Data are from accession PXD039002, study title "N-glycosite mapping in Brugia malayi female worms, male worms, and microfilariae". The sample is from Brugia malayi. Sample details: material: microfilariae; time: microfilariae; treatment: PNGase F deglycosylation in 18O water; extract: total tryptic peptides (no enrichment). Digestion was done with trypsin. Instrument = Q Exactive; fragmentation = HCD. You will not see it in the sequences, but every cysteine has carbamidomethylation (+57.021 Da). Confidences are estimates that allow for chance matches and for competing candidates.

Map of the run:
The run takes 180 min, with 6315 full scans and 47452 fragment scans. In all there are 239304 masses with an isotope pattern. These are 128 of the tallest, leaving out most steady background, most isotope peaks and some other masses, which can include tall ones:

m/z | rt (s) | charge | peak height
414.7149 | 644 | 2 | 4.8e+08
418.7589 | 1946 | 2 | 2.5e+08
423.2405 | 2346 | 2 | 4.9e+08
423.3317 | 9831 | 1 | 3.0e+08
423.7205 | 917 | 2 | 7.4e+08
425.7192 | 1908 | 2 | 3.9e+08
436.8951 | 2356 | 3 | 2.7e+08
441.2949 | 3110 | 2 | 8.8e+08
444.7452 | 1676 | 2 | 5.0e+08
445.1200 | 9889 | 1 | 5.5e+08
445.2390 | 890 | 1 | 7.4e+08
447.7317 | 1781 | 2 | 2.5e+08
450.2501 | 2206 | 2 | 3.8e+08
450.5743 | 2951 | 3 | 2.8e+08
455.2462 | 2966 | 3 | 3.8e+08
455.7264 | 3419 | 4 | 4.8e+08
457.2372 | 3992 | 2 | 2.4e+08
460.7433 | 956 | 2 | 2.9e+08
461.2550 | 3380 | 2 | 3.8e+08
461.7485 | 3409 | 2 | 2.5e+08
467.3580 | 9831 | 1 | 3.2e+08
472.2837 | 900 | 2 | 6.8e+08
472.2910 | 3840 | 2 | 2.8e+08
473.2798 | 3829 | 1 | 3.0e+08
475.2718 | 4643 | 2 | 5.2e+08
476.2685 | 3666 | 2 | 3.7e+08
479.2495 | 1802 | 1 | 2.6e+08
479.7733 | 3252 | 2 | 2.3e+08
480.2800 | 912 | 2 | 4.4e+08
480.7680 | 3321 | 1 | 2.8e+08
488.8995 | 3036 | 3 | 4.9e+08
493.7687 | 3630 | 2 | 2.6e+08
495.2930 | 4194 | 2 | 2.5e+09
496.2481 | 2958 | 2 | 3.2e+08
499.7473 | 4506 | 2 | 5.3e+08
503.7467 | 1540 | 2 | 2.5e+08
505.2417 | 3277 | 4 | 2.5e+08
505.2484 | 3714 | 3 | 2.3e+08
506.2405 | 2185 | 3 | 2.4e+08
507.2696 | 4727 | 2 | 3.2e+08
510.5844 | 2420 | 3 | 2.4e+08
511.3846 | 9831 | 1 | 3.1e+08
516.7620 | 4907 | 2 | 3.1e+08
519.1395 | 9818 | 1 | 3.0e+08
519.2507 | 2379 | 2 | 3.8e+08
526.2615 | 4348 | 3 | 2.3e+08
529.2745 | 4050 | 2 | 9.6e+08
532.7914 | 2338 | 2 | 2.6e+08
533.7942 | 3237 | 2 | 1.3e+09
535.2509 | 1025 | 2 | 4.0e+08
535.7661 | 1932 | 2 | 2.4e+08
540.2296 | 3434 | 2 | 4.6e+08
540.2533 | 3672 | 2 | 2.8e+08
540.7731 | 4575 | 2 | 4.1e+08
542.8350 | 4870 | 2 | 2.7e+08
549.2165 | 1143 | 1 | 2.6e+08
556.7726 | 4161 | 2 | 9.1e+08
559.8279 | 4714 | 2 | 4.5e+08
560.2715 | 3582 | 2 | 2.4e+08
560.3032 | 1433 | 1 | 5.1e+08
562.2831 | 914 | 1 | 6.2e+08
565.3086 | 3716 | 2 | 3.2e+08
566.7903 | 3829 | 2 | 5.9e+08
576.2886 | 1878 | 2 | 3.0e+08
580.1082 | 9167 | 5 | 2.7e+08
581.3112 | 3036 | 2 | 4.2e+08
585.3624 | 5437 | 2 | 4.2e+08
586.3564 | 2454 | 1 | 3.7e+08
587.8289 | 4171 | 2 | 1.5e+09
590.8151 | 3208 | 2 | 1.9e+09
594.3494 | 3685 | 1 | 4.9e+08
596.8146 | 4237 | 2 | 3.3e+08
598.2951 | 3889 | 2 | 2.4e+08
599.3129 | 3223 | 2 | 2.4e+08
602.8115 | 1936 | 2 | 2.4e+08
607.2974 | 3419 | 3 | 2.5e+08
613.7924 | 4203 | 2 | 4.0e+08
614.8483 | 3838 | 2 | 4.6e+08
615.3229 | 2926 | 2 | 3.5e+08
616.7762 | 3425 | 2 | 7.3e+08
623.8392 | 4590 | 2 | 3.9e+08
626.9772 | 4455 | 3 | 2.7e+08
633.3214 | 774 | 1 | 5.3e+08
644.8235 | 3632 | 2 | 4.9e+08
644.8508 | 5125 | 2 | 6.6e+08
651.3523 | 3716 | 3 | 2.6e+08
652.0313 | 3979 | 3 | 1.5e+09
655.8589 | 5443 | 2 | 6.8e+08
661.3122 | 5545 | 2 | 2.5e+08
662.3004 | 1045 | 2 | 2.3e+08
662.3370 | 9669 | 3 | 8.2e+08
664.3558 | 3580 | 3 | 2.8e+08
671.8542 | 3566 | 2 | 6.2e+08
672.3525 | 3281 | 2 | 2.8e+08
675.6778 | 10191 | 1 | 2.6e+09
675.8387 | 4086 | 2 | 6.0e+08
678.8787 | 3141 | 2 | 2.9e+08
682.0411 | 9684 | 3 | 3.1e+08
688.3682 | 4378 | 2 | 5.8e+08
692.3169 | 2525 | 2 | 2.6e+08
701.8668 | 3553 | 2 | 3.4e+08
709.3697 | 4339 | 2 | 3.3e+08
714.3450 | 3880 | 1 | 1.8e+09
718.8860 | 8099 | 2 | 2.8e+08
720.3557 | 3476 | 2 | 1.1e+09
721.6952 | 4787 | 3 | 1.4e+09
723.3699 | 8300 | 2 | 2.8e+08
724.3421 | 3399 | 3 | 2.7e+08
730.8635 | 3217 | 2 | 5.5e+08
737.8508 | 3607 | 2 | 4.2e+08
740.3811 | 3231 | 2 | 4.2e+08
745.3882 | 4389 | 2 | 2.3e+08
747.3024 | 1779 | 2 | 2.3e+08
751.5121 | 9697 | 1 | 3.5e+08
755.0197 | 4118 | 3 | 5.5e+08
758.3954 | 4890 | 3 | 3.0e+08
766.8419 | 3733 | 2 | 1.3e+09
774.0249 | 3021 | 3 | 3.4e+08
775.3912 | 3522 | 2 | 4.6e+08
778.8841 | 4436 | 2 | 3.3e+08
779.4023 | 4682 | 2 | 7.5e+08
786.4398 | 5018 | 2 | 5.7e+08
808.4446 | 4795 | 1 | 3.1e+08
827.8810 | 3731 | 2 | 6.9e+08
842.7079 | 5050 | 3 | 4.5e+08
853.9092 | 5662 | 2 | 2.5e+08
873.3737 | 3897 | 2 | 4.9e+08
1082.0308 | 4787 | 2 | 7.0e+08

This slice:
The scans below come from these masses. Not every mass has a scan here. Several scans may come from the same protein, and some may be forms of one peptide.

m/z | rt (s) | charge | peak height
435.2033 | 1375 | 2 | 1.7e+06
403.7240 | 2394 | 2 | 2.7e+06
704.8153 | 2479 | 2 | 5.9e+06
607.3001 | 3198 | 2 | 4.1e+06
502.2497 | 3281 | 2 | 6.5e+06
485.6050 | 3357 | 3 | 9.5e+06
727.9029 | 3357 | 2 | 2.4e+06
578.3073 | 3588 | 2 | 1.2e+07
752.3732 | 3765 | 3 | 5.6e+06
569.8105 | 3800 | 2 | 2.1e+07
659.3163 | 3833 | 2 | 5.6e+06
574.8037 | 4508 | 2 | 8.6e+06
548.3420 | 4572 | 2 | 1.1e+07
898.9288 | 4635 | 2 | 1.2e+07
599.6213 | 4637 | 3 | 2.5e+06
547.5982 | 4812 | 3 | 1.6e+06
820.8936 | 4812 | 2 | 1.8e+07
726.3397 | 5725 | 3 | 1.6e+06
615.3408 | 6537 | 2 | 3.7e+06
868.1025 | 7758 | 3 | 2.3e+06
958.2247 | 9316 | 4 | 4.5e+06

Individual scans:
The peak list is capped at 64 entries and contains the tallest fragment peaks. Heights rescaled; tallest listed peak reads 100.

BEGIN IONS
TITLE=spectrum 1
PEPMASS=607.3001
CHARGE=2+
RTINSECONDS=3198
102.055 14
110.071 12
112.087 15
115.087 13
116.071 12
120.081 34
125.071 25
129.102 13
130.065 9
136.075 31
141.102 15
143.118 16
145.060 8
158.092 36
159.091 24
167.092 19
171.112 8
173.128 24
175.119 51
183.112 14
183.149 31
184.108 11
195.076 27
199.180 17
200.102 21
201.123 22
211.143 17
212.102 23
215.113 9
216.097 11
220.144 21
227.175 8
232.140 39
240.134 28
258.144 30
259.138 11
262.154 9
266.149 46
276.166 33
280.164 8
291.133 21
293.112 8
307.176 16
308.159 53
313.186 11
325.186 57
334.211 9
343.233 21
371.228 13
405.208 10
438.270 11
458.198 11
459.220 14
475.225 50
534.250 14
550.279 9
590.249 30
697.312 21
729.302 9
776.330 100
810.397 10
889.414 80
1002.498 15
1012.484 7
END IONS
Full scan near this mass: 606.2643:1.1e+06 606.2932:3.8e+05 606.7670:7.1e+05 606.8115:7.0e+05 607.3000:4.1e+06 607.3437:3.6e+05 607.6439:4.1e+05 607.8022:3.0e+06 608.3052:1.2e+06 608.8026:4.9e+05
Best hit: NPIIWDNEGR
How sure: secure
Other contenders: none
Protein: Uncharacterized protein (Bma-dig-1, A0A4E9F4E4)
Fragment ions: y6 = 776.330; y7 = 889.414; b3 = 325.186; b3-NH3 = 308.159; y1 = 175.119; y4 = 475.225; y2 = 232.140; y1-NH3 = 158.092; internal-PI-CO = 183.149; y5 = 590.249; b2-NH3 = 195.076; Imm-W = 159.091; b2 = 212.102; internal-II-CO = 199.180; internal-PI = 211.143; b3-H2O = 307.176; y8 = 1002.498; Imm-R-NH3 = 112.087; Imm-E = 102.055; a2 = 184.108; y4-NH3 = 458.198; b4 = 438.270; y2-NH3 = 215.113; y9^2 = 550.279; internal-II = 227.175

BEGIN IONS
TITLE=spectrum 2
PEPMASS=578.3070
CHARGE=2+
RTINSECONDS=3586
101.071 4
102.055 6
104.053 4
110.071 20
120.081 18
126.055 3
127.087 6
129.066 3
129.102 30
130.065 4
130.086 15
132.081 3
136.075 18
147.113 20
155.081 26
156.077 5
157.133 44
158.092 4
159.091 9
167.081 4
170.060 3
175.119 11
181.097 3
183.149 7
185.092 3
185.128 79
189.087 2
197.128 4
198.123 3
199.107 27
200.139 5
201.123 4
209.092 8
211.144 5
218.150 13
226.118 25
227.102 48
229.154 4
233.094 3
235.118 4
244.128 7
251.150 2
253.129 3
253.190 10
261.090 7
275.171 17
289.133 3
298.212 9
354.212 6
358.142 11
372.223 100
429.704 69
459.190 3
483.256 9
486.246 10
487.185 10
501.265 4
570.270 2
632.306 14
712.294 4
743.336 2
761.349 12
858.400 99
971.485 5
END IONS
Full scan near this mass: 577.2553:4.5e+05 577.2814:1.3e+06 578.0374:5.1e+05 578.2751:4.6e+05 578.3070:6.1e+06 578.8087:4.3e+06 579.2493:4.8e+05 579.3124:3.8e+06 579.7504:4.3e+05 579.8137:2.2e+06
Best hit: IAIPEMEPGAK
How sure: secure
Other contenders: none
Protein: Uncharacterized protein (Bma-dig-1, A0A4E9F4E4)
Fragment ions: y4 = 372.223; y8 = 858.400; b2 = 185.128; y8^2 = 429.704; internal-PE = 227.102; a2 = 157.133; y1-H2O = 129.102; internal-PE-CO = 199.107; internal-PG = 155.081; internal-PGA = 226.118; y1 = 147.113; y3 = 275.171; y1-NH3 = 130.086; y6 = 632.306; y2 = 218.150; y7 = 761.349; internal-PEM = 358.142; internal-PEME = 487.185; y9^2 = 486.246; y5-H2O = 483.256; b3 = 298.212; internal-PE-H2O = 209.092; internal-IP-CO = 183.149; internal-EM = 261.090; Imm-E = 102.055; y4-H2O = 354.212; internal-PG-CO = 127.087; y9 = 971.485; internal-IP = 211.144; y2-H2O = 200.139; y5 = 501.265; y2-NH3 = 201.123; internal-GA-CO = 101.071; Imm-M = 104.053; internal-EM-CO = 233.094; internal-GA = 129.066; y7-H2O = 743.336

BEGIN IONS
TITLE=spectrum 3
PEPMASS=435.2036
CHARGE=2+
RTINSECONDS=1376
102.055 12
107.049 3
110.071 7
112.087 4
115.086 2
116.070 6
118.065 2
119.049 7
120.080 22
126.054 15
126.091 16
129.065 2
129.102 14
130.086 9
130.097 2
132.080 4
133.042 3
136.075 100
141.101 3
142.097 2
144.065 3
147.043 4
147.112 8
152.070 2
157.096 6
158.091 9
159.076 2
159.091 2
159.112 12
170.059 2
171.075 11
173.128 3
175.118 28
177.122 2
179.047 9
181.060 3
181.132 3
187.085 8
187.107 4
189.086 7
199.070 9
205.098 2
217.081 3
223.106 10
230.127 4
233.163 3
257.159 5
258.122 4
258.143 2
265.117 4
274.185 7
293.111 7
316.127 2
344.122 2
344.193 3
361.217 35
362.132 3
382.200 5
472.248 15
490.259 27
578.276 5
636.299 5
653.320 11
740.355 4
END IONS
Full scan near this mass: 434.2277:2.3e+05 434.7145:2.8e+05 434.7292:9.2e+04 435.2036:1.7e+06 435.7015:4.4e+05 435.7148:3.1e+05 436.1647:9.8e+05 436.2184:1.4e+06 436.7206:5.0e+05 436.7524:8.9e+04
Best hit: ESYESVR
How sure: secure
Other contenders: none
Protein: Uncharacterized protein (Bma-dig-1, A0A4E9F4E4)
Fragment ions: Imm-Y = 136.075; y3 = 361.217; y1 = 175.118; y4 = 490.259; y4-H2O = 472.248; a1 = 102.055; internal-SV-CO = 159.112; y5 = 653.320; y1-NH3 = 158.091; b2-H2O = 199.070; internal-YE = 293.111; y2 = 274.185; a2 = 189.086; y5-NH3 = 636.299; y2-NH3 = 257.159; internal-SV = 187.107; internal-YE-CO = 265.117; Imm-R-NH3 = 112.087; y6 = 740.355; y3-NH3 = 344.193; b2 = 217.081; b3-H2O = 362.132

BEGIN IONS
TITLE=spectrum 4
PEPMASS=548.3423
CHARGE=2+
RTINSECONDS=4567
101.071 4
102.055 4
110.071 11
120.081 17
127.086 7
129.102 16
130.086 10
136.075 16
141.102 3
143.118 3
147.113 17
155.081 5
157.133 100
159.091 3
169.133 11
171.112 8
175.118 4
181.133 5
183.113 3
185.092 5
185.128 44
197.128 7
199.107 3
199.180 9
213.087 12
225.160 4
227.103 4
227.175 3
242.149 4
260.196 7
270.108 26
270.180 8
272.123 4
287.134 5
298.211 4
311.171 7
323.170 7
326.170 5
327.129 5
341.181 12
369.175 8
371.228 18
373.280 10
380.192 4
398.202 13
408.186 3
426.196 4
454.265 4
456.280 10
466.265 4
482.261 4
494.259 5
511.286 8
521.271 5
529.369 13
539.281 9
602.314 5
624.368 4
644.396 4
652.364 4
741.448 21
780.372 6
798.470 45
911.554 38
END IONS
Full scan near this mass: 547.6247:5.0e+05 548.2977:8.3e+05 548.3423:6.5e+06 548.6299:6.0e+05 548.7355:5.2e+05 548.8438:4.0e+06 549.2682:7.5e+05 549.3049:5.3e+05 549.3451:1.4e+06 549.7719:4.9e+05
Best hit: AILGPDGVLLK
How sure: secure
Other contenders: none
Protein: Uncharacterized protein (Bma-dig-1, A0A4E9F4E4)
Fragment ions: a2 = 157.133; y8 = 798.470; b2 = 185.128; y9 = 911.554; internal-GPD = 270.108; y7 = 741.448; y7^2 = 371.228; y1 = 147.113; y1-H2O = 129.102; y5 = 529.369; internal-PD = 213.087; y1-NH3 = 130.086; y3 = 373.280; y9^2 = 456.280; internal-IL-CO = 199.180; internal-PDGV = 369.175; internal-GVL = 270.180; internal-LG = 171.112; y2 = 260.196; internal-GP-CO = 127.086; internal-GP = 155.081; internal-GPDG = 327.129; internal-PD-CO = 185.092; y6 = 644.396; b3 = 298.211; internal-DGV = 272.123; internal-PDGVL = 482.261; internal-LG-CO = 143.118; internal-IL = 227.175

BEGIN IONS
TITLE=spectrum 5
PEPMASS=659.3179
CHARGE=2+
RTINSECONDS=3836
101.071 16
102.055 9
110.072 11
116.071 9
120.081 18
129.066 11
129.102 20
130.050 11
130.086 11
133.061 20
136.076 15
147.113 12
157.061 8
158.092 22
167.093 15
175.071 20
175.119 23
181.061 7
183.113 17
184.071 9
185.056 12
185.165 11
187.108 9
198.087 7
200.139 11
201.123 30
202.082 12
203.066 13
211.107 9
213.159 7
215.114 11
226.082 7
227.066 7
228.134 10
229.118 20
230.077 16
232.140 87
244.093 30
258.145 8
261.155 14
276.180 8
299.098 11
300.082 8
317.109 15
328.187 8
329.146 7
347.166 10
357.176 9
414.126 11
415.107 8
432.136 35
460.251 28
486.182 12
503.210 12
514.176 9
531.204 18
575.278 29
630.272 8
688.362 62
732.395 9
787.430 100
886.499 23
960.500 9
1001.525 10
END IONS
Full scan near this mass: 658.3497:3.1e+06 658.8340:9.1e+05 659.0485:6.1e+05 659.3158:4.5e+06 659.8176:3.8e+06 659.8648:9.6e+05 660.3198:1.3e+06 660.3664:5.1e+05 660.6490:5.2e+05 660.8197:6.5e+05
Best hit: DSNDVVIDIDGR
How sure: secure
Other contenders: none
Protein: Uncharacterized protein (Bma-dig-1, A0A4E9F4E4)
Fragment ions: y7 = 787.430; y2 = 232.140; y6 = 688.362; b4 = 432.136; internal-ID-CO = 201.123; y5 = 575.278; y4 = 460.251; y1 = 175.119; y8 = 886.499; y1-NH3 = 158.092; internal-ID = 229.118; a2 = 175.071; b5 = 531.204; internal-ND = 230.077; b3 = 317.109; b2 = 203.066; a5 = 503.210; b2-H2O = 185.056; internal-SN = 202.082; b3-H2O = 299.098; internal-VI-CO = 185.165; b4-H2O = 414.126; y2-NH3 = 215.114; y9 = 1001.525; y3 = 347.166; internal-SN-H2O = 184.071; b5-NH3 = 514.176; internal-VID = 328.187; b4-NH3 = 415.107; b3-NH3 = 300.082; b6 = 630.272; internal-NDV = 329.146; internal-VI = 213.159

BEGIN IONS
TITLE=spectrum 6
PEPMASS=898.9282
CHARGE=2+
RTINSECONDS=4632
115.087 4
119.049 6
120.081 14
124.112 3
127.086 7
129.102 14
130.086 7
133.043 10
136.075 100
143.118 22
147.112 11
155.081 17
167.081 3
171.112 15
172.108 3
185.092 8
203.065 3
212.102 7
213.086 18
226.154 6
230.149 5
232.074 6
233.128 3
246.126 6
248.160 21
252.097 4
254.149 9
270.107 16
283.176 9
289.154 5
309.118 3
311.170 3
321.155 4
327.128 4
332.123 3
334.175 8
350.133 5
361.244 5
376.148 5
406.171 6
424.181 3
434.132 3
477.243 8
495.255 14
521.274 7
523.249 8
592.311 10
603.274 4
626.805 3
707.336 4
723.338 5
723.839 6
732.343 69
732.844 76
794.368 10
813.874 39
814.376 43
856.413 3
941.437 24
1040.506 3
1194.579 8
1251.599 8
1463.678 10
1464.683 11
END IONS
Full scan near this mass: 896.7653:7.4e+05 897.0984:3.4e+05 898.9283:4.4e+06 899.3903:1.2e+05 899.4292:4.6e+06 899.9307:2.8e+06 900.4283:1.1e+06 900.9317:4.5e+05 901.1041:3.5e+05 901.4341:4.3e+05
Best hit: AVYPDGPGVFSDACITK
How sure: secure
Other contenders: none
Protein: Uncharacterized protein (Bma-dig-1, A0A4E9F4E4)
Fragment ions: Imm-Y = 136.075; y14^2 iso1 = 732.844; y14^2 = 732.343; y15^2 iso1 = 814.376; y15^2 = 813.874; y8 = 941.437; a2 = 143.118; y2 = 248.160; internal-PD = 213.086; internal-GP = 155.081; internal-PDG = 270.107; b2 = 171.112; Imm-F = 120.081; y1-H2O = 129.102; y14 iso1 = 1464.683; y1 = 147.112; y14 = 1463.678; Imm-C(cam) = 133.043; y5 = 592.311; y7 = 794.368; internal-PGV = 254.149; y12 = 1251.599; internal-PDGPGV = 523.249; internal-PD-CO = 185.092; y11 = 1194.579; b3 = 334.175; y1-NH3 = 130.086; y4 = 521.274; internal-GPG = 212.102; internal-GP-CO = 127.086; y14-H2O^2 iso1 = 723.839; internal-AC = 232.074; y14-H2O^2 = 723.338; y3 = 361.244; internal-FSD = 350.133; y2-H2O = 230.149; internal-YPD = 376.148; b6 = 603.274; y6 = 707.336; internal-DGPG = 327.128; internal-PDGPG = 424.181; y9 = 1040.506; internal-SD = 203.065; b9 = 856.413; internal-FSD-H2O = 332.123; internal-GPGV = 311.170; internal-SDAC = 434.132

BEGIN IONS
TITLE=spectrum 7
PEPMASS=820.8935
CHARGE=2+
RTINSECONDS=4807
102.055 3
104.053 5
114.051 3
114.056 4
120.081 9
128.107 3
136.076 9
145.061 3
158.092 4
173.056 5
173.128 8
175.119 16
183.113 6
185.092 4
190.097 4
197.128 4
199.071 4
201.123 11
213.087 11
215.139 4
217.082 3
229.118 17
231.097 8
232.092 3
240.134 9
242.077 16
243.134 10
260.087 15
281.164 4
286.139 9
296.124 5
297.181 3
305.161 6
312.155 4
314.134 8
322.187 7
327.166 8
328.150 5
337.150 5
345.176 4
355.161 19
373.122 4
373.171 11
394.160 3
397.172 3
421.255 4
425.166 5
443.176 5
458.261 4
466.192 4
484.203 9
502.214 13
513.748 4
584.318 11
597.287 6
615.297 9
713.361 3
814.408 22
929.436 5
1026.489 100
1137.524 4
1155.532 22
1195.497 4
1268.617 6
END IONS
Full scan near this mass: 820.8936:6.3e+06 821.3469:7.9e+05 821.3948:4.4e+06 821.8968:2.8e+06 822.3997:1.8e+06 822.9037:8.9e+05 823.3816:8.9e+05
Best hit: IDGSLEPDTEYVFR
How sure: secure
Other contenders: none
Protein: Uncharacterized protein (Bma-dig-1, A0A4E9F4E4)
Fragment ions: y8 = 1026.489; y9 = 1155.532; y6 = 814.408; b4-H2O = 355.161; b2 = 229.118; y1 = 175.119; internal-DGS-H2O = 242.077; internal-DGS = 260.087; b4 = 373.171; a2 = 201.123; y4 = 584.318; internal-PD = 213.087; internal-LE = 243.134; Imm-Y = 136.076; Imm-F = 120.081; b6 = 615.297; b3 = 286.139; internal-TE = 231.097; internal-PDT = 314.134; y2 = 322.187; y2-NH3 = 305.161; y10 = 1268.617; b6-H2O = 597.287; internal-EPDT = 443.176; internal-DG = 173.056; y7 = 929.436; internal-PDT-H2O = 296.124; internal-LE-CO = 215.139; a4 = 345.176; y1-NH3 = 158.092; y3 = 421.255; internal-DT-H2O = 199.071; y9-H2O = 1137.524; internal-PD-CO = 185.092; y8^2 = 513.748; Imm-E = 102.055; internal-DT = 217.082; y5 = 713.361; internal-GS = 145.061; internal-TEY = 394.160

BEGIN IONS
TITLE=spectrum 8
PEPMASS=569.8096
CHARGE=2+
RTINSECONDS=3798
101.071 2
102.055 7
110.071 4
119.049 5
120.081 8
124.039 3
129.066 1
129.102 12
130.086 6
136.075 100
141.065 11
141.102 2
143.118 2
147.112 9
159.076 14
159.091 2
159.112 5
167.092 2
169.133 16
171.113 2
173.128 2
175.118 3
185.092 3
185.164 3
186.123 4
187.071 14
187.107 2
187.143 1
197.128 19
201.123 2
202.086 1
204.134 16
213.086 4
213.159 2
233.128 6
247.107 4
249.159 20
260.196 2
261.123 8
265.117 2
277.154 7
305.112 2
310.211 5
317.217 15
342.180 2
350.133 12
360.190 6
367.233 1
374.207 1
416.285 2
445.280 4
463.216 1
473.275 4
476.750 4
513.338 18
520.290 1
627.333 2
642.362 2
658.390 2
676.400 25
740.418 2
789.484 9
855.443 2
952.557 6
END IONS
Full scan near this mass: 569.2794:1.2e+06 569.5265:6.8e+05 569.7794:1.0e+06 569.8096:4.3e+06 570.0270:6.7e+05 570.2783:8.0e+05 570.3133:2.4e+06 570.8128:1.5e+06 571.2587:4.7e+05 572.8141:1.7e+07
Best hit: GEYIYPVIGK
How sure: secure
Other contenders: none
Protein: Uncharacterized protein (Bma-dig-1, A0A4E9F4E4)
Fragment ions: Imm-Y = 136.075; y6 = 676.400; internal-YI-CO = 249.159; internal-PV = 197.128; y5 = 513.338; internal-PV-CO = 169.133; y2 = 204.134; y3 = 317.217; a2 = 159.076; b2 = 187.071; y1-H2O = 129.102; b3 = 350.133; y1 = 147.112; y7 = 789.484; internal-YP = 261.123; Imm-E = 102.055; internal-YI = 277.154; internal-YP-CO = 233.128; internal-YPV = 360.190; y1-NH3 = 130.086; internal-PVI = 310.211; y2-H2O = 186.123; internal-IYPV = 473.275; internal-VI-CO = 185.164; internal-IG-CO = 143.118; y2-NH3 = 187.107; y4 = 416.285; internal-IG = 171.113; internal-VI = 213.159; internal-IYP = 374.207; internal-PVIG = 367.233; b4 = 463.216

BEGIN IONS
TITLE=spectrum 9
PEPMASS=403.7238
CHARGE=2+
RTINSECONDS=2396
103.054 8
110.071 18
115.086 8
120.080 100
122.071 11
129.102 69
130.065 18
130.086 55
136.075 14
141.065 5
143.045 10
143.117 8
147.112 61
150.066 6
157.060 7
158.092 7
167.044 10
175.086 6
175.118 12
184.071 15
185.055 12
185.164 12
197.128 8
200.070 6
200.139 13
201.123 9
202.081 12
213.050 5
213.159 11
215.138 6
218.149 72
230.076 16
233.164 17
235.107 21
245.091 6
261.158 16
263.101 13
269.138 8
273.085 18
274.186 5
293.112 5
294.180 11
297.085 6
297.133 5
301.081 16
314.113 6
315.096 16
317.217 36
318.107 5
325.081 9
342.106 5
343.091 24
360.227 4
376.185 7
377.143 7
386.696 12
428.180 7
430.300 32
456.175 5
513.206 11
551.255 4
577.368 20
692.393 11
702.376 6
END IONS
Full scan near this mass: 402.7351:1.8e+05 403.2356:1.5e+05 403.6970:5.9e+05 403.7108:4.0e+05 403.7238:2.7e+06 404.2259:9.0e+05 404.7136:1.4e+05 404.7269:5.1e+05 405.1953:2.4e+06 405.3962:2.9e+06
Best hit: NDFLVAK
How sure: secure
Other contenders: none
Protein: Uncharacterized protein (Bma-dig-1, A0A4E9F4E4)
Fragment ions: Imm-F = 120.080; y2 = 218.149; y1-H2O = 129.102; y1 = 147.112; y1-NH3 = 130.086; y3 = 317.217; y4 = 430.300; internal-DF-CO = 235.107; y5 = 577.368; internal-FL-CO = 233.164; b2 = 230.076; internal-FL = 261.158; internal-DF = 263.101; y2-H2O = 200.139; a2 = 202.081; internal-LV-CO = 185.164; y6 = 692.393; internal-LV = 213.159; y2-NH3 = 201.123; internal-DFL = 376.185; b3 = 377.143; b2-NH3 = 213.050; internal-FLV = 360.227

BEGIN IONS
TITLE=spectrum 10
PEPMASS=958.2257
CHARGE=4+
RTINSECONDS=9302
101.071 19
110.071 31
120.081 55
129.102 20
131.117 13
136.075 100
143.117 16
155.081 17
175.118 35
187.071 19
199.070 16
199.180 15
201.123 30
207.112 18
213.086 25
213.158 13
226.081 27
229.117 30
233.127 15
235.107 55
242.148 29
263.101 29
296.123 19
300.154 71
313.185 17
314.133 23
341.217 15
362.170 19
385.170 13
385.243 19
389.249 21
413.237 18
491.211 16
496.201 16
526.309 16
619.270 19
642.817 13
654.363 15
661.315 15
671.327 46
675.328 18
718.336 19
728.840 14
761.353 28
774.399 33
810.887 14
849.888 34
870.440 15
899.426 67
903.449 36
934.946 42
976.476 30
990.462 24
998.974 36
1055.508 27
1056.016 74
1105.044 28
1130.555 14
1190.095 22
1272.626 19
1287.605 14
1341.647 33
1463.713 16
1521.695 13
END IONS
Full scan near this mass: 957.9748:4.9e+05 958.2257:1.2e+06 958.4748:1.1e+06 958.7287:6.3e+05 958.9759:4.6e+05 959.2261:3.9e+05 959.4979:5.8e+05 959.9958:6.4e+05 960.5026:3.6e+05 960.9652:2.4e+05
Best hit: ADLIDFVEPDTAYAVVLQAVNQDGPGPYSEQHTIR isolated at M+1
How sure: secure
Other contenders: none
Protein: Uncharacterized protein (Bma-dig-1, A0A4E9F4E4)
Fragment ions: Imm-Y = 136.075; y19^2 iso1 = 1056.016; b3 = 300.154; y16^2 = 899.426; Imm-F = 120.081; internal-AY = 235.107; y12^2 = 671.327; y17^2 = 934.946; y18^2 = 998.974; b8 = 903.449; y1 = 175.118; y15^2 = 849.888; b7 = 774.399; y12 = 1341.647; Imm-H = 110.071; internal-DL-CO = 201.123; internal-DL = 229.117; internal-LQ = 242.148; internal-DF = 263.101; y20^2 = 1105.044; y19^2 = 1055.508; internal-PD = 213.086; y18-NH3^2 = 990.462; internal-PDT = 314.133; y22^2 = 1190.095; y3 = 389.249; internal-DFV = 362.170; Imm-Q = 101.071; a4 = 385.243; b2 = 187.071; internal-PDT-H2O = 296.123; internal-PDTAYA = 619.270; internal-AY-CO = 207.112; b6 = 675.328; b4 = 413.237; internal-GP = 155.081; internal-LQA = 313.185; internal-DFVE = 491.211; y27^2 = 1463.713; y4 = 526.309; y7 = 870.440; y5 = 654.363; internal-VLQ = 341.217; b12 = 1287.605; y9 = 1130.555; y13^2 = 728.840; y11^2 = 642.817; internal-PDTA = 385.170; b14 = 1521.695; internal-VL = 213.158

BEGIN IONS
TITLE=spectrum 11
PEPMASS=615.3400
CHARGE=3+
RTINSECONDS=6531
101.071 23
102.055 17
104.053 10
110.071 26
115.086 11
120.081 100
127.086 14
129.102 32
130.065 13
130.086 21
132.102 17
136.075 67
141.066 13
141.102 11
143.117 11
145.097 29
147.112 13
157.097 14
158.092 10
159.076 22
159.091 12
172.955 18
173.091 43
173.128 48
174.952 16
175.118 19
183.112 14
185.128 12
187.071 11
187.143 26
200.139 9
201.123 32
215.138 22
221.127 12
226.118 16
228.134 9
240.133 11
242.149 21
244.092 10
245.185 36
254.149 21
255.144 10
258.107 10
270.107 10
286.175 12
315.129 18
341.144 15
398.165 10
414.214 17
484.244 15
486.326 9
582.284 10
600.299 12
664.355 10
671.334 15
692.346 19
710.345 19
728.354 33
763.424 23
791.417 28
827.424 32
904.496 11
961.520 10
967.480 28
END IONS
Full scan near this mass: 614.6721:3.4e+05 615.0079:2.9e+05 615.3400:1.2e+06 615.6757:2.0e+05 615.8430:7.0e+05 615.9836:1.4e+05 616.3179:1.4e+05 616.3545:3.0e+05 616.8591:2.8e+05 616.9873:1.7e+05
Best hit: RPQYFVIGPNGEVLPR isolated at M+2
How sure: favoured
Other contenders: none
Protein: Uncharacterized protein (Bma-dig-1, A0A4E9F4E4), if the peptide is right
Fragment ions: Imm-F = 120.081; Imm-Y = 136.075; b6 = 791.417; Imm-Q = 101.071; a6 = 763.424; y1 = 175.118; b5 = 692.346; Imm-E = 102.055; b12-NH3^2 = 671.334; b7 = 904.496; internal-PNGE = 398.165; a5 = 664.355; y1-NH3 = 158.092; y2-NH3 = 255.144; b8 = 961.520

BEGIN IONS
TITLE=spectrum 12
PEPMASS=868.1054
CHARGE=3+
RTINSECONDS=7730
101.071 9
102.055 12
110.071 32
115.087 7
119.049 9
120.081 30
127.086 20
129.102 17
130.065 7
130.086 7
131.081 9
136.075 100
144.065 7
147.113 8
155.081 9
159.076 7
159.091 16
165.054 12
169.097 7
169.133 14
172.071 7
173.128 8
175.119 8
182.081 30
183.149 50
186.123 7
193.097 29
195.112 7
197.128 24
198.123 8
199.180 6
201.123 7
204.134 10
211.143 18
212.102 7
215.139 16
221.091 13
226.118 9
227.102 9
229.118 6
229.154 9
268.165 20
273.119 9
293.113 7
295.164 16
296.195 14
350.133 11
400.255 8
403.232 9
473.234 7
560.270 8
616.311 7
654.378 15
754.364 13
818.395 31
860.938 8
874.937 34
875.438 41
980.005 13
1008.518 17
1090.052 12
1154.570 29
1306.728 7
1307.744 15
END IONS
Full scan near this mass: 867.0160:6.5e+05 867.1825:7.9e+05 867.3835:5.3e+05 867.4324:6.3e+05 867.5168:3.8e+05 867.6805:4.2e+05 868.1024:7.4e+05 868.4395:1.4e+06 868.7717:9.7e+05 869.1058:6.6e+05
Best hit: SANVEWHRPITSEQLPIGYELY
How sure: probable
Other contenders: none
Protein: Uncharacterized protein (Bma-dig-1, A0A4E9F4E4)
Fragment ions: Imm-Y = 136.075; b15^2 iso1 = 875.438; b15^2 = 874.937; Imm-H = 110.071; b14^2 = 818.395; y1 = 182.081; b20^2 = 1154.570; internal-PIG = 268.165; b18^2 = 1008.518; y2 = 295.164; Imm-W = 159.091; b17^2 = 980.005; b13^2 = 754.364; Imm-E = 102.055; b19^2 = 1090.052; internal-GYE = 350.133; b3 = 273.119; a2 = 131.081; Imm-Q = 101.071; internal-PIGYE = 560.270; b2 = 159.076

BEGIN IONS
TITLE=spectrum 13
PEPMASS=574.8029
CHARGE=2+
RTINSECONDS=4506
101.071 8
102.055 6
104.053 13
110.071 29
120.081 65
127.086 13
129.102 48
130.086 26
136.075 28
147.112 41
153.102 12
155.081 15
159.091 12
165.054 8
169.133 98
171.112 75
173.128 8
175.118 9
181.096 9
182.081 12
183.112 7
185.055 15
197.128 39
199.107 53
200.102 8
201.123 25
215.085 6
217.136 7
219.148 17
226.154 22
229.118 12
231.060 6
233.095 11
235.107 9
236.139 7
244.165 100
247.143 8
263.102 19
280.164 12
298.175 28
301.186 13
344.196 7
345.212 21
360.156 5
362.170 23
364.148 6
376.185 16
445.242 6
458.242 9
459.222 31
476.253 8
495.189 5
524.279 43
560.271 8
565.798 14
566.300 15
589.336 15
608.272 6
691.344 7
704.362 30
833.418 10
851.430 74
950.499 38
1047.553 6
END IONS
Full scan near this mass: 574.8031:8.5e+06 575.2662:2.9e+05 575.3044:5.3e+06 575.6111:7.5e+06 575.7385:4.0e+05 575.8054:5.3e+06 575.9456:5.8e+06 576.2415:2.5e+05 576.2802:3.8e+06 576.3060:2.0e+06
Best hit: TPVFDIMTPK
How sure: secure
Other contenders: none
Protein: Uncharacterized protein (Bma-dig-1, A0A4E9F4E4)
Fragment ions: y2 = 244.165; internal-PV-CO = 169.133; a2 = 171.112; y7 = 851.430; Imm-F = 120.081; b2 = 199.107; y1-H2O = 129.102; y9^2 = 524.279; y1 = 147.112; internal-PV = 197.128; y8 = 950.499; y4-NH3 = 459.222; y6 = 704.362; b3 = 298.175; y1-NH3 = 130.086; internal-DI-CO = 201.123; internal-VFD = 362.170; y2-H2O = 226.154; y3 = 345.212; internal-FD = 263.102; internal-VF-CO = 219.148; internal-FDI = 376.185; y5 = 589.336; p-H2O^2 iso1 = 566.300; p-H2O^2 = 565.798; Imm-M = 104.053; b3-H2O = 280.164; internal-DI = 229.118; internal-MT = 233.095; y7-H2O = 833.418; y4-H2O = 458.242; b2-H2O = 181.096; internal-FD-CO = 235.107; b5 = 560.271; y4 = 476.253; internal-VF = 247.143; internal-PVF = 344.196; internal-MT-H2O = 215.085; y9 = 1047.553; b4 = 445.242; internal-DIM = 360.156

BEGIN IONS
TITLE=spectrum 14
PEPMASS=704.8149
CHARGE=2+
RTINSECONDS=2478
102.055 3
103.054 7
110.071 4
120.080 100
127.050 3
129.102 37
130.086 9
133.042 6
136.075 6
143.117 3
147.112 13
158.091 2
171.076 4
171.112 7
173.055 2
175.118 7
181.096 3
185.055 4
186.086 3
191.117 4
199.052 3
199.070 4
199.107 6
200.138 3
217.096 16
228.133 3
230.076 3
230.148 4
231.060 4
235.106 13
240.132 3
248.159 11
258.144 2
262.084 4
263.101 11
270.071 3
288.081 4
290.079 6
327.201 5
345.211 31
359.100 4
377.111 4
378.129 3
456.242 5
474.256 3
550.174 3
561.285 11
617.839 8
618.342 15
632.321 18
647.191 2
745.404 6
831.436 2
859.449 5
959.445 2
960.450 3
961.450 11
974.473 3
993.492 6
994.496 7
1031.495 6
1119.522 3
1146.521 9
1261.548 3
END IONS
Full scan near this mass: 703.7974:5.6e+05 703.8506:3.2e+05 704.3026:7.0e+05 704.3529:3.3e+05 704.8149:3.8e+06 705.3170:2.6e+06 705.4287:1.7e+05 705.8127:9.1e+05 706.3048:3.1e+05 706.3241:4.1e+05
Best hit: FDDGDNLASEPTK
How sure: secure
Other contenders: none
Protein: Uncharacterized protein (Bma-dig-1, A0A4E9F4E4)
Fragment ions: Imm-F = 120.080; y1-H2O = 129.102; y3 = 345.211; y6 = 632.321; y1 = 147.112; a2 = 235.106; y5 = 561.285; y2 = 248.159; b2 = 263.101; y11 = 1146.521; y1-NH3 = 130.086; internal-PT-CO = 171.112; y10 = 1031.495; internal-PT = 199.107; y7 = 745.404; y4-H2O = 456.242; y8 = 859.449; y3-H2O = 327.201; internal-DDG = 288.081; y2-H2O = 230.148; internal-DD = 231.060; b3 = 378.129; y4 = 474.256; b5 = 550.174; Imm-E = 102.055; y12 = 1261.548; internal-PT-H2O = 181.096; y9 = 974.473; internal-DN = 230.076; internal-NL = 228.133; internal-NL-CO = 200.138; internal-DG = 173.055; b6-NH3 = 647.191

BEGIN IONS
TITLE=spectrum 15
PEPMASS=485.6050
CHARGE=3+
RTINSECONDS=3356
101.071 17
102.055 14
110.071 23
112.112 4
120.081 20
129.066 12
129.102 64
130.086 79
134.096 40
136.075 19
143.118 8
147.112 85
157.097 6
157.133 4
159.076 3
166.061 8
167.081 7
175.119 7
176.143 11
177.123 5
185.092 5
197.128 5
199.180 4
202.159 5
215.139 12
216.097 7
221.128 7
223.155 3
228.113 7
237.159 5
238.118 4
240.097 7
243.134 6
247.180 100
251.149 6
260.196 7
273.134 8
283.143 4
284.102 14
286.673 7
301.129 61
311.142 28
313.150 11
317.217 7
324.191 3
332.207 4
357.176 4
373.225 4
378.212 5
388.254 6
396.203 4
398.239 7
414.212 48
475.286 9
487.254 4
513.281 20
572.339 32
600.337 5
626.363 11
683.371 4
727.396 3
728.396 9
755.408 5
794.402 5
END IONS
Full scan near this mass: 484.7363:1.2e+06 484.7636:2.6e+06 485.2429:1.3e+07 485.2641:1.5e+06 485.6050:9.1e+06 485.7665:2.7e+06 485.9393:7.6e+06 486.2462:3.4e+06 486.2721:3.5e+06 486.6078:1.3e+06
Best hit: YHLVIEQPSAGIK
How sure: secure
Other contenders: none
Protein: Uncharacterized protein (Bma-dig-1, A0A4E9F4E4)
Fragment ions: y1 = 147.112; y1-NH3 = 130.086; y1-H2O = 129.102; b2 = 301.129; b3 = 414.212; y6 = 572.339; Imm-H = 110.071; b4 = 513.281; Imm-Y = 136.075; Imm-Q = 101.071; Imm-E = 102.055; internal-IE-CO = 215.139; internal-AG = 129.066; internal-QPS = 313.150; b5 = 626.363; y5 = 475.286; a2 = 273.134; internal-PS-H2O = 167.081; internal-SAG = 216.097; y6^2 = 286.673; y2 = 260.196; y3 = 317.217; internal-IE = 243.134; internal-HL = 251.149; internal-PS-CO = 157.097; y4 = 388.254; b6 = 755.408; internal-PS = 185.092; y7-NH3 = 683.371; b3-H2O = 396.203; internal-SA = 159.076; internal-HL-CO = 223.155

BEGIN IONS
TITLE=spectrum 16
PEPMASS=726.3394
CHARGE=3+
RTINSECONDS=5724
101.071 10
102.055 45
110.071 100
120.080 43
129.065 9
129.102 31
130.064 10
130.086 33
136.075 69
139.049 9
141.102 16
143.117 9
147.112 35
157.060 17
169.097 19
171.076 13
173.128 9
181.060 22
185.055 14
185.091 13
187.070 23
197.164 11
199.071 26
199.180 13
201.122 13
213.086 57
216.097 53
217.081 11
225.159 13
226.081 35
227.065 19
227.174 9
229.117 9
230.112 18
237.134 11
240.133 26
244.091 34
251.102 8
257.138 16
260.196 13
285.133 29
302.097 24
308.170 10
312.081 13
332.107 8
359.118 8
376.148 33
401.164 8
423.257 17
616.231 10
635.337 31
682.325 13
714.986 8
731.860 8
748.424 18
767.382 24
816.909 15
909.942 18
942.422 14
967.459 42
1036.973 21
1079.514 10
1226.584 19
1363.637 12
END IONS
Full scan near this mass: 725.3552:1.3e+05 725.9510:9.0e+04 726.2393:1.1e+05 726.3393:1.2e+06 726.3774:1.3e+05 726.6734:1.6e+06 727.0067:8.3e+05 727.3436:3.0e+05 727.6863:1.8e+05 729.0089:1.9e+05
Best hit: NEDGEVAVHFTDDLPDYLK
How sure: secure
Other contenders: none
Protein: Uncharacterized protein (Bma-dig-1, A0A4E9F4E4)
Fragment ions: Imm-H = 110.071; Imm-Y = 136.075; internal-PD = 213.086; a2 = 216.097; Imm-E = 102.055; Imm-F = 120.080; y17^2 = 967.459; b2-H2O = 226.081; y1 = 147.112; b2 = 244.091; internal-PDY = 376.148; y1-NH3 = 130.086; y1-H2O = 129.102; y5 = 635.337; internal-HF = 285.133; internal-TD-H2O = 199.071; y13^2 = 767.382; internal-EDG = 302.097; internal-GE = 187.070; y10 = 1226.584; b2-NH3 = 227.065; y6 = 748.424; y16^2 = 909.942; y3 = 423.257; internal-HF-CO = 257.138; y14^2 = 816.909; internal-EV-CO = 201.122; y11^2 = 682.325; y2 = 260.196; internal-PD-CO = 185.091; y11 = 1363.637; internal-VH = 237.134; internal-TD = 217.081; y9 = 1079.514; internal-AVH = 308.170; internal-EV = 229.117; y12^2 = 731.860; internal-DGEV = 401.164; b3 = 359.118; internal-TDD = 332.107

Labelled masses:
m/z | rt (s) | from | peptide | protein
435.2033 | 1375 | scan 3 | ESYESVR | Bma-dig-1
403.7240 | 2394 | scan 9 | NDFLVAK | Bma-dig-1
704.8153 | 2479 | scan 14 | FDDGDNLASEPTK | Bma-dig-1
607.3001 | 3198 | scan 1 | NPIIWDNEGR | Bma-dig-1
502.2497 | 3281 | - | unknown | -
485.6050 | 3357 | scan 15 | YHLVIEQPSAGIK | Bma-dig-1
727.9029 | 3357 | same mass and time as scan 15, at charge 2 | YHLVIEQPSAGIK | Bma-dig-1
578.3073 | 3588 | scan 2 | IAIPEMEPGAK | Bma-dig-1
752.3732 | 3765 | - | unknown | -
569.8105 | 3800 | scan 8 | GEYIYPVIGK | Bma-dig-1
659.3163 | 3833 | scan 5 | DSNDVVIDIDGR | Bma-dig-1
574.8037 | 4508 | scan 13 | TPVFDIMTPK | Bma-dig-1
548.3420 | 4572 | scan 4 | AILGPDGVLLK | Bma-dig-1
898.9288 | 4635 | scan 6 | AVYPDGPGVFSDACITK | Bma-dig-1
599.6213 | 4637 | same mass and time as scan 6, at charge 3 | AVYPDGPGVFSDACITK | Bma-dig-1
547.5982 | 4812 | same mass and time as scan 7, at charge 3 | IDGSLEPDTEYVFR | Bma-dig-1
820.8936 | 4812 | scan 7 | IDGSLEPDTEYVFR | Bma-dig-1
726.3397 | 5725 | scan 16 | NEDGEVAVHFTDDLPDYLK | Bma-dig-1
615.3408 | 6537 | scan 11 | RPQYFVIGPNGEVLPR isolated at M+2 (uncertain) | Bma-dig-1, if the peptide is right
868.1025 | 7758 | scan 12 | SANVEWHRPITSEQLPIGYELY | Bma-dig-1
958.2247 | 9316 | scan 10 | ADLIDFVEPDTAYAVVLQAVNQDGPGPYSEQHTIR isolated at M+1 | Bma-dig-1

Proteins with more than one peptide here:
- Scans 1, 2, 3, 4, 5, 6, 7, 8, 9, 10, 12, 13, 14, 15 and 16: 15 peptides of Uncharacterized protein (Bma-dig-1, A0A4E9F4E4). These scans cover residues 1666-1700, 1722-1743, 1779-1792, 1795-1811, 1924-1949, 1983-2016, 2092-2104, 2279-2288, 2303-2312, 2832-2843, 2874-2880 and 2887-2897 of its 6469 residues. Scan 11 may belong here too.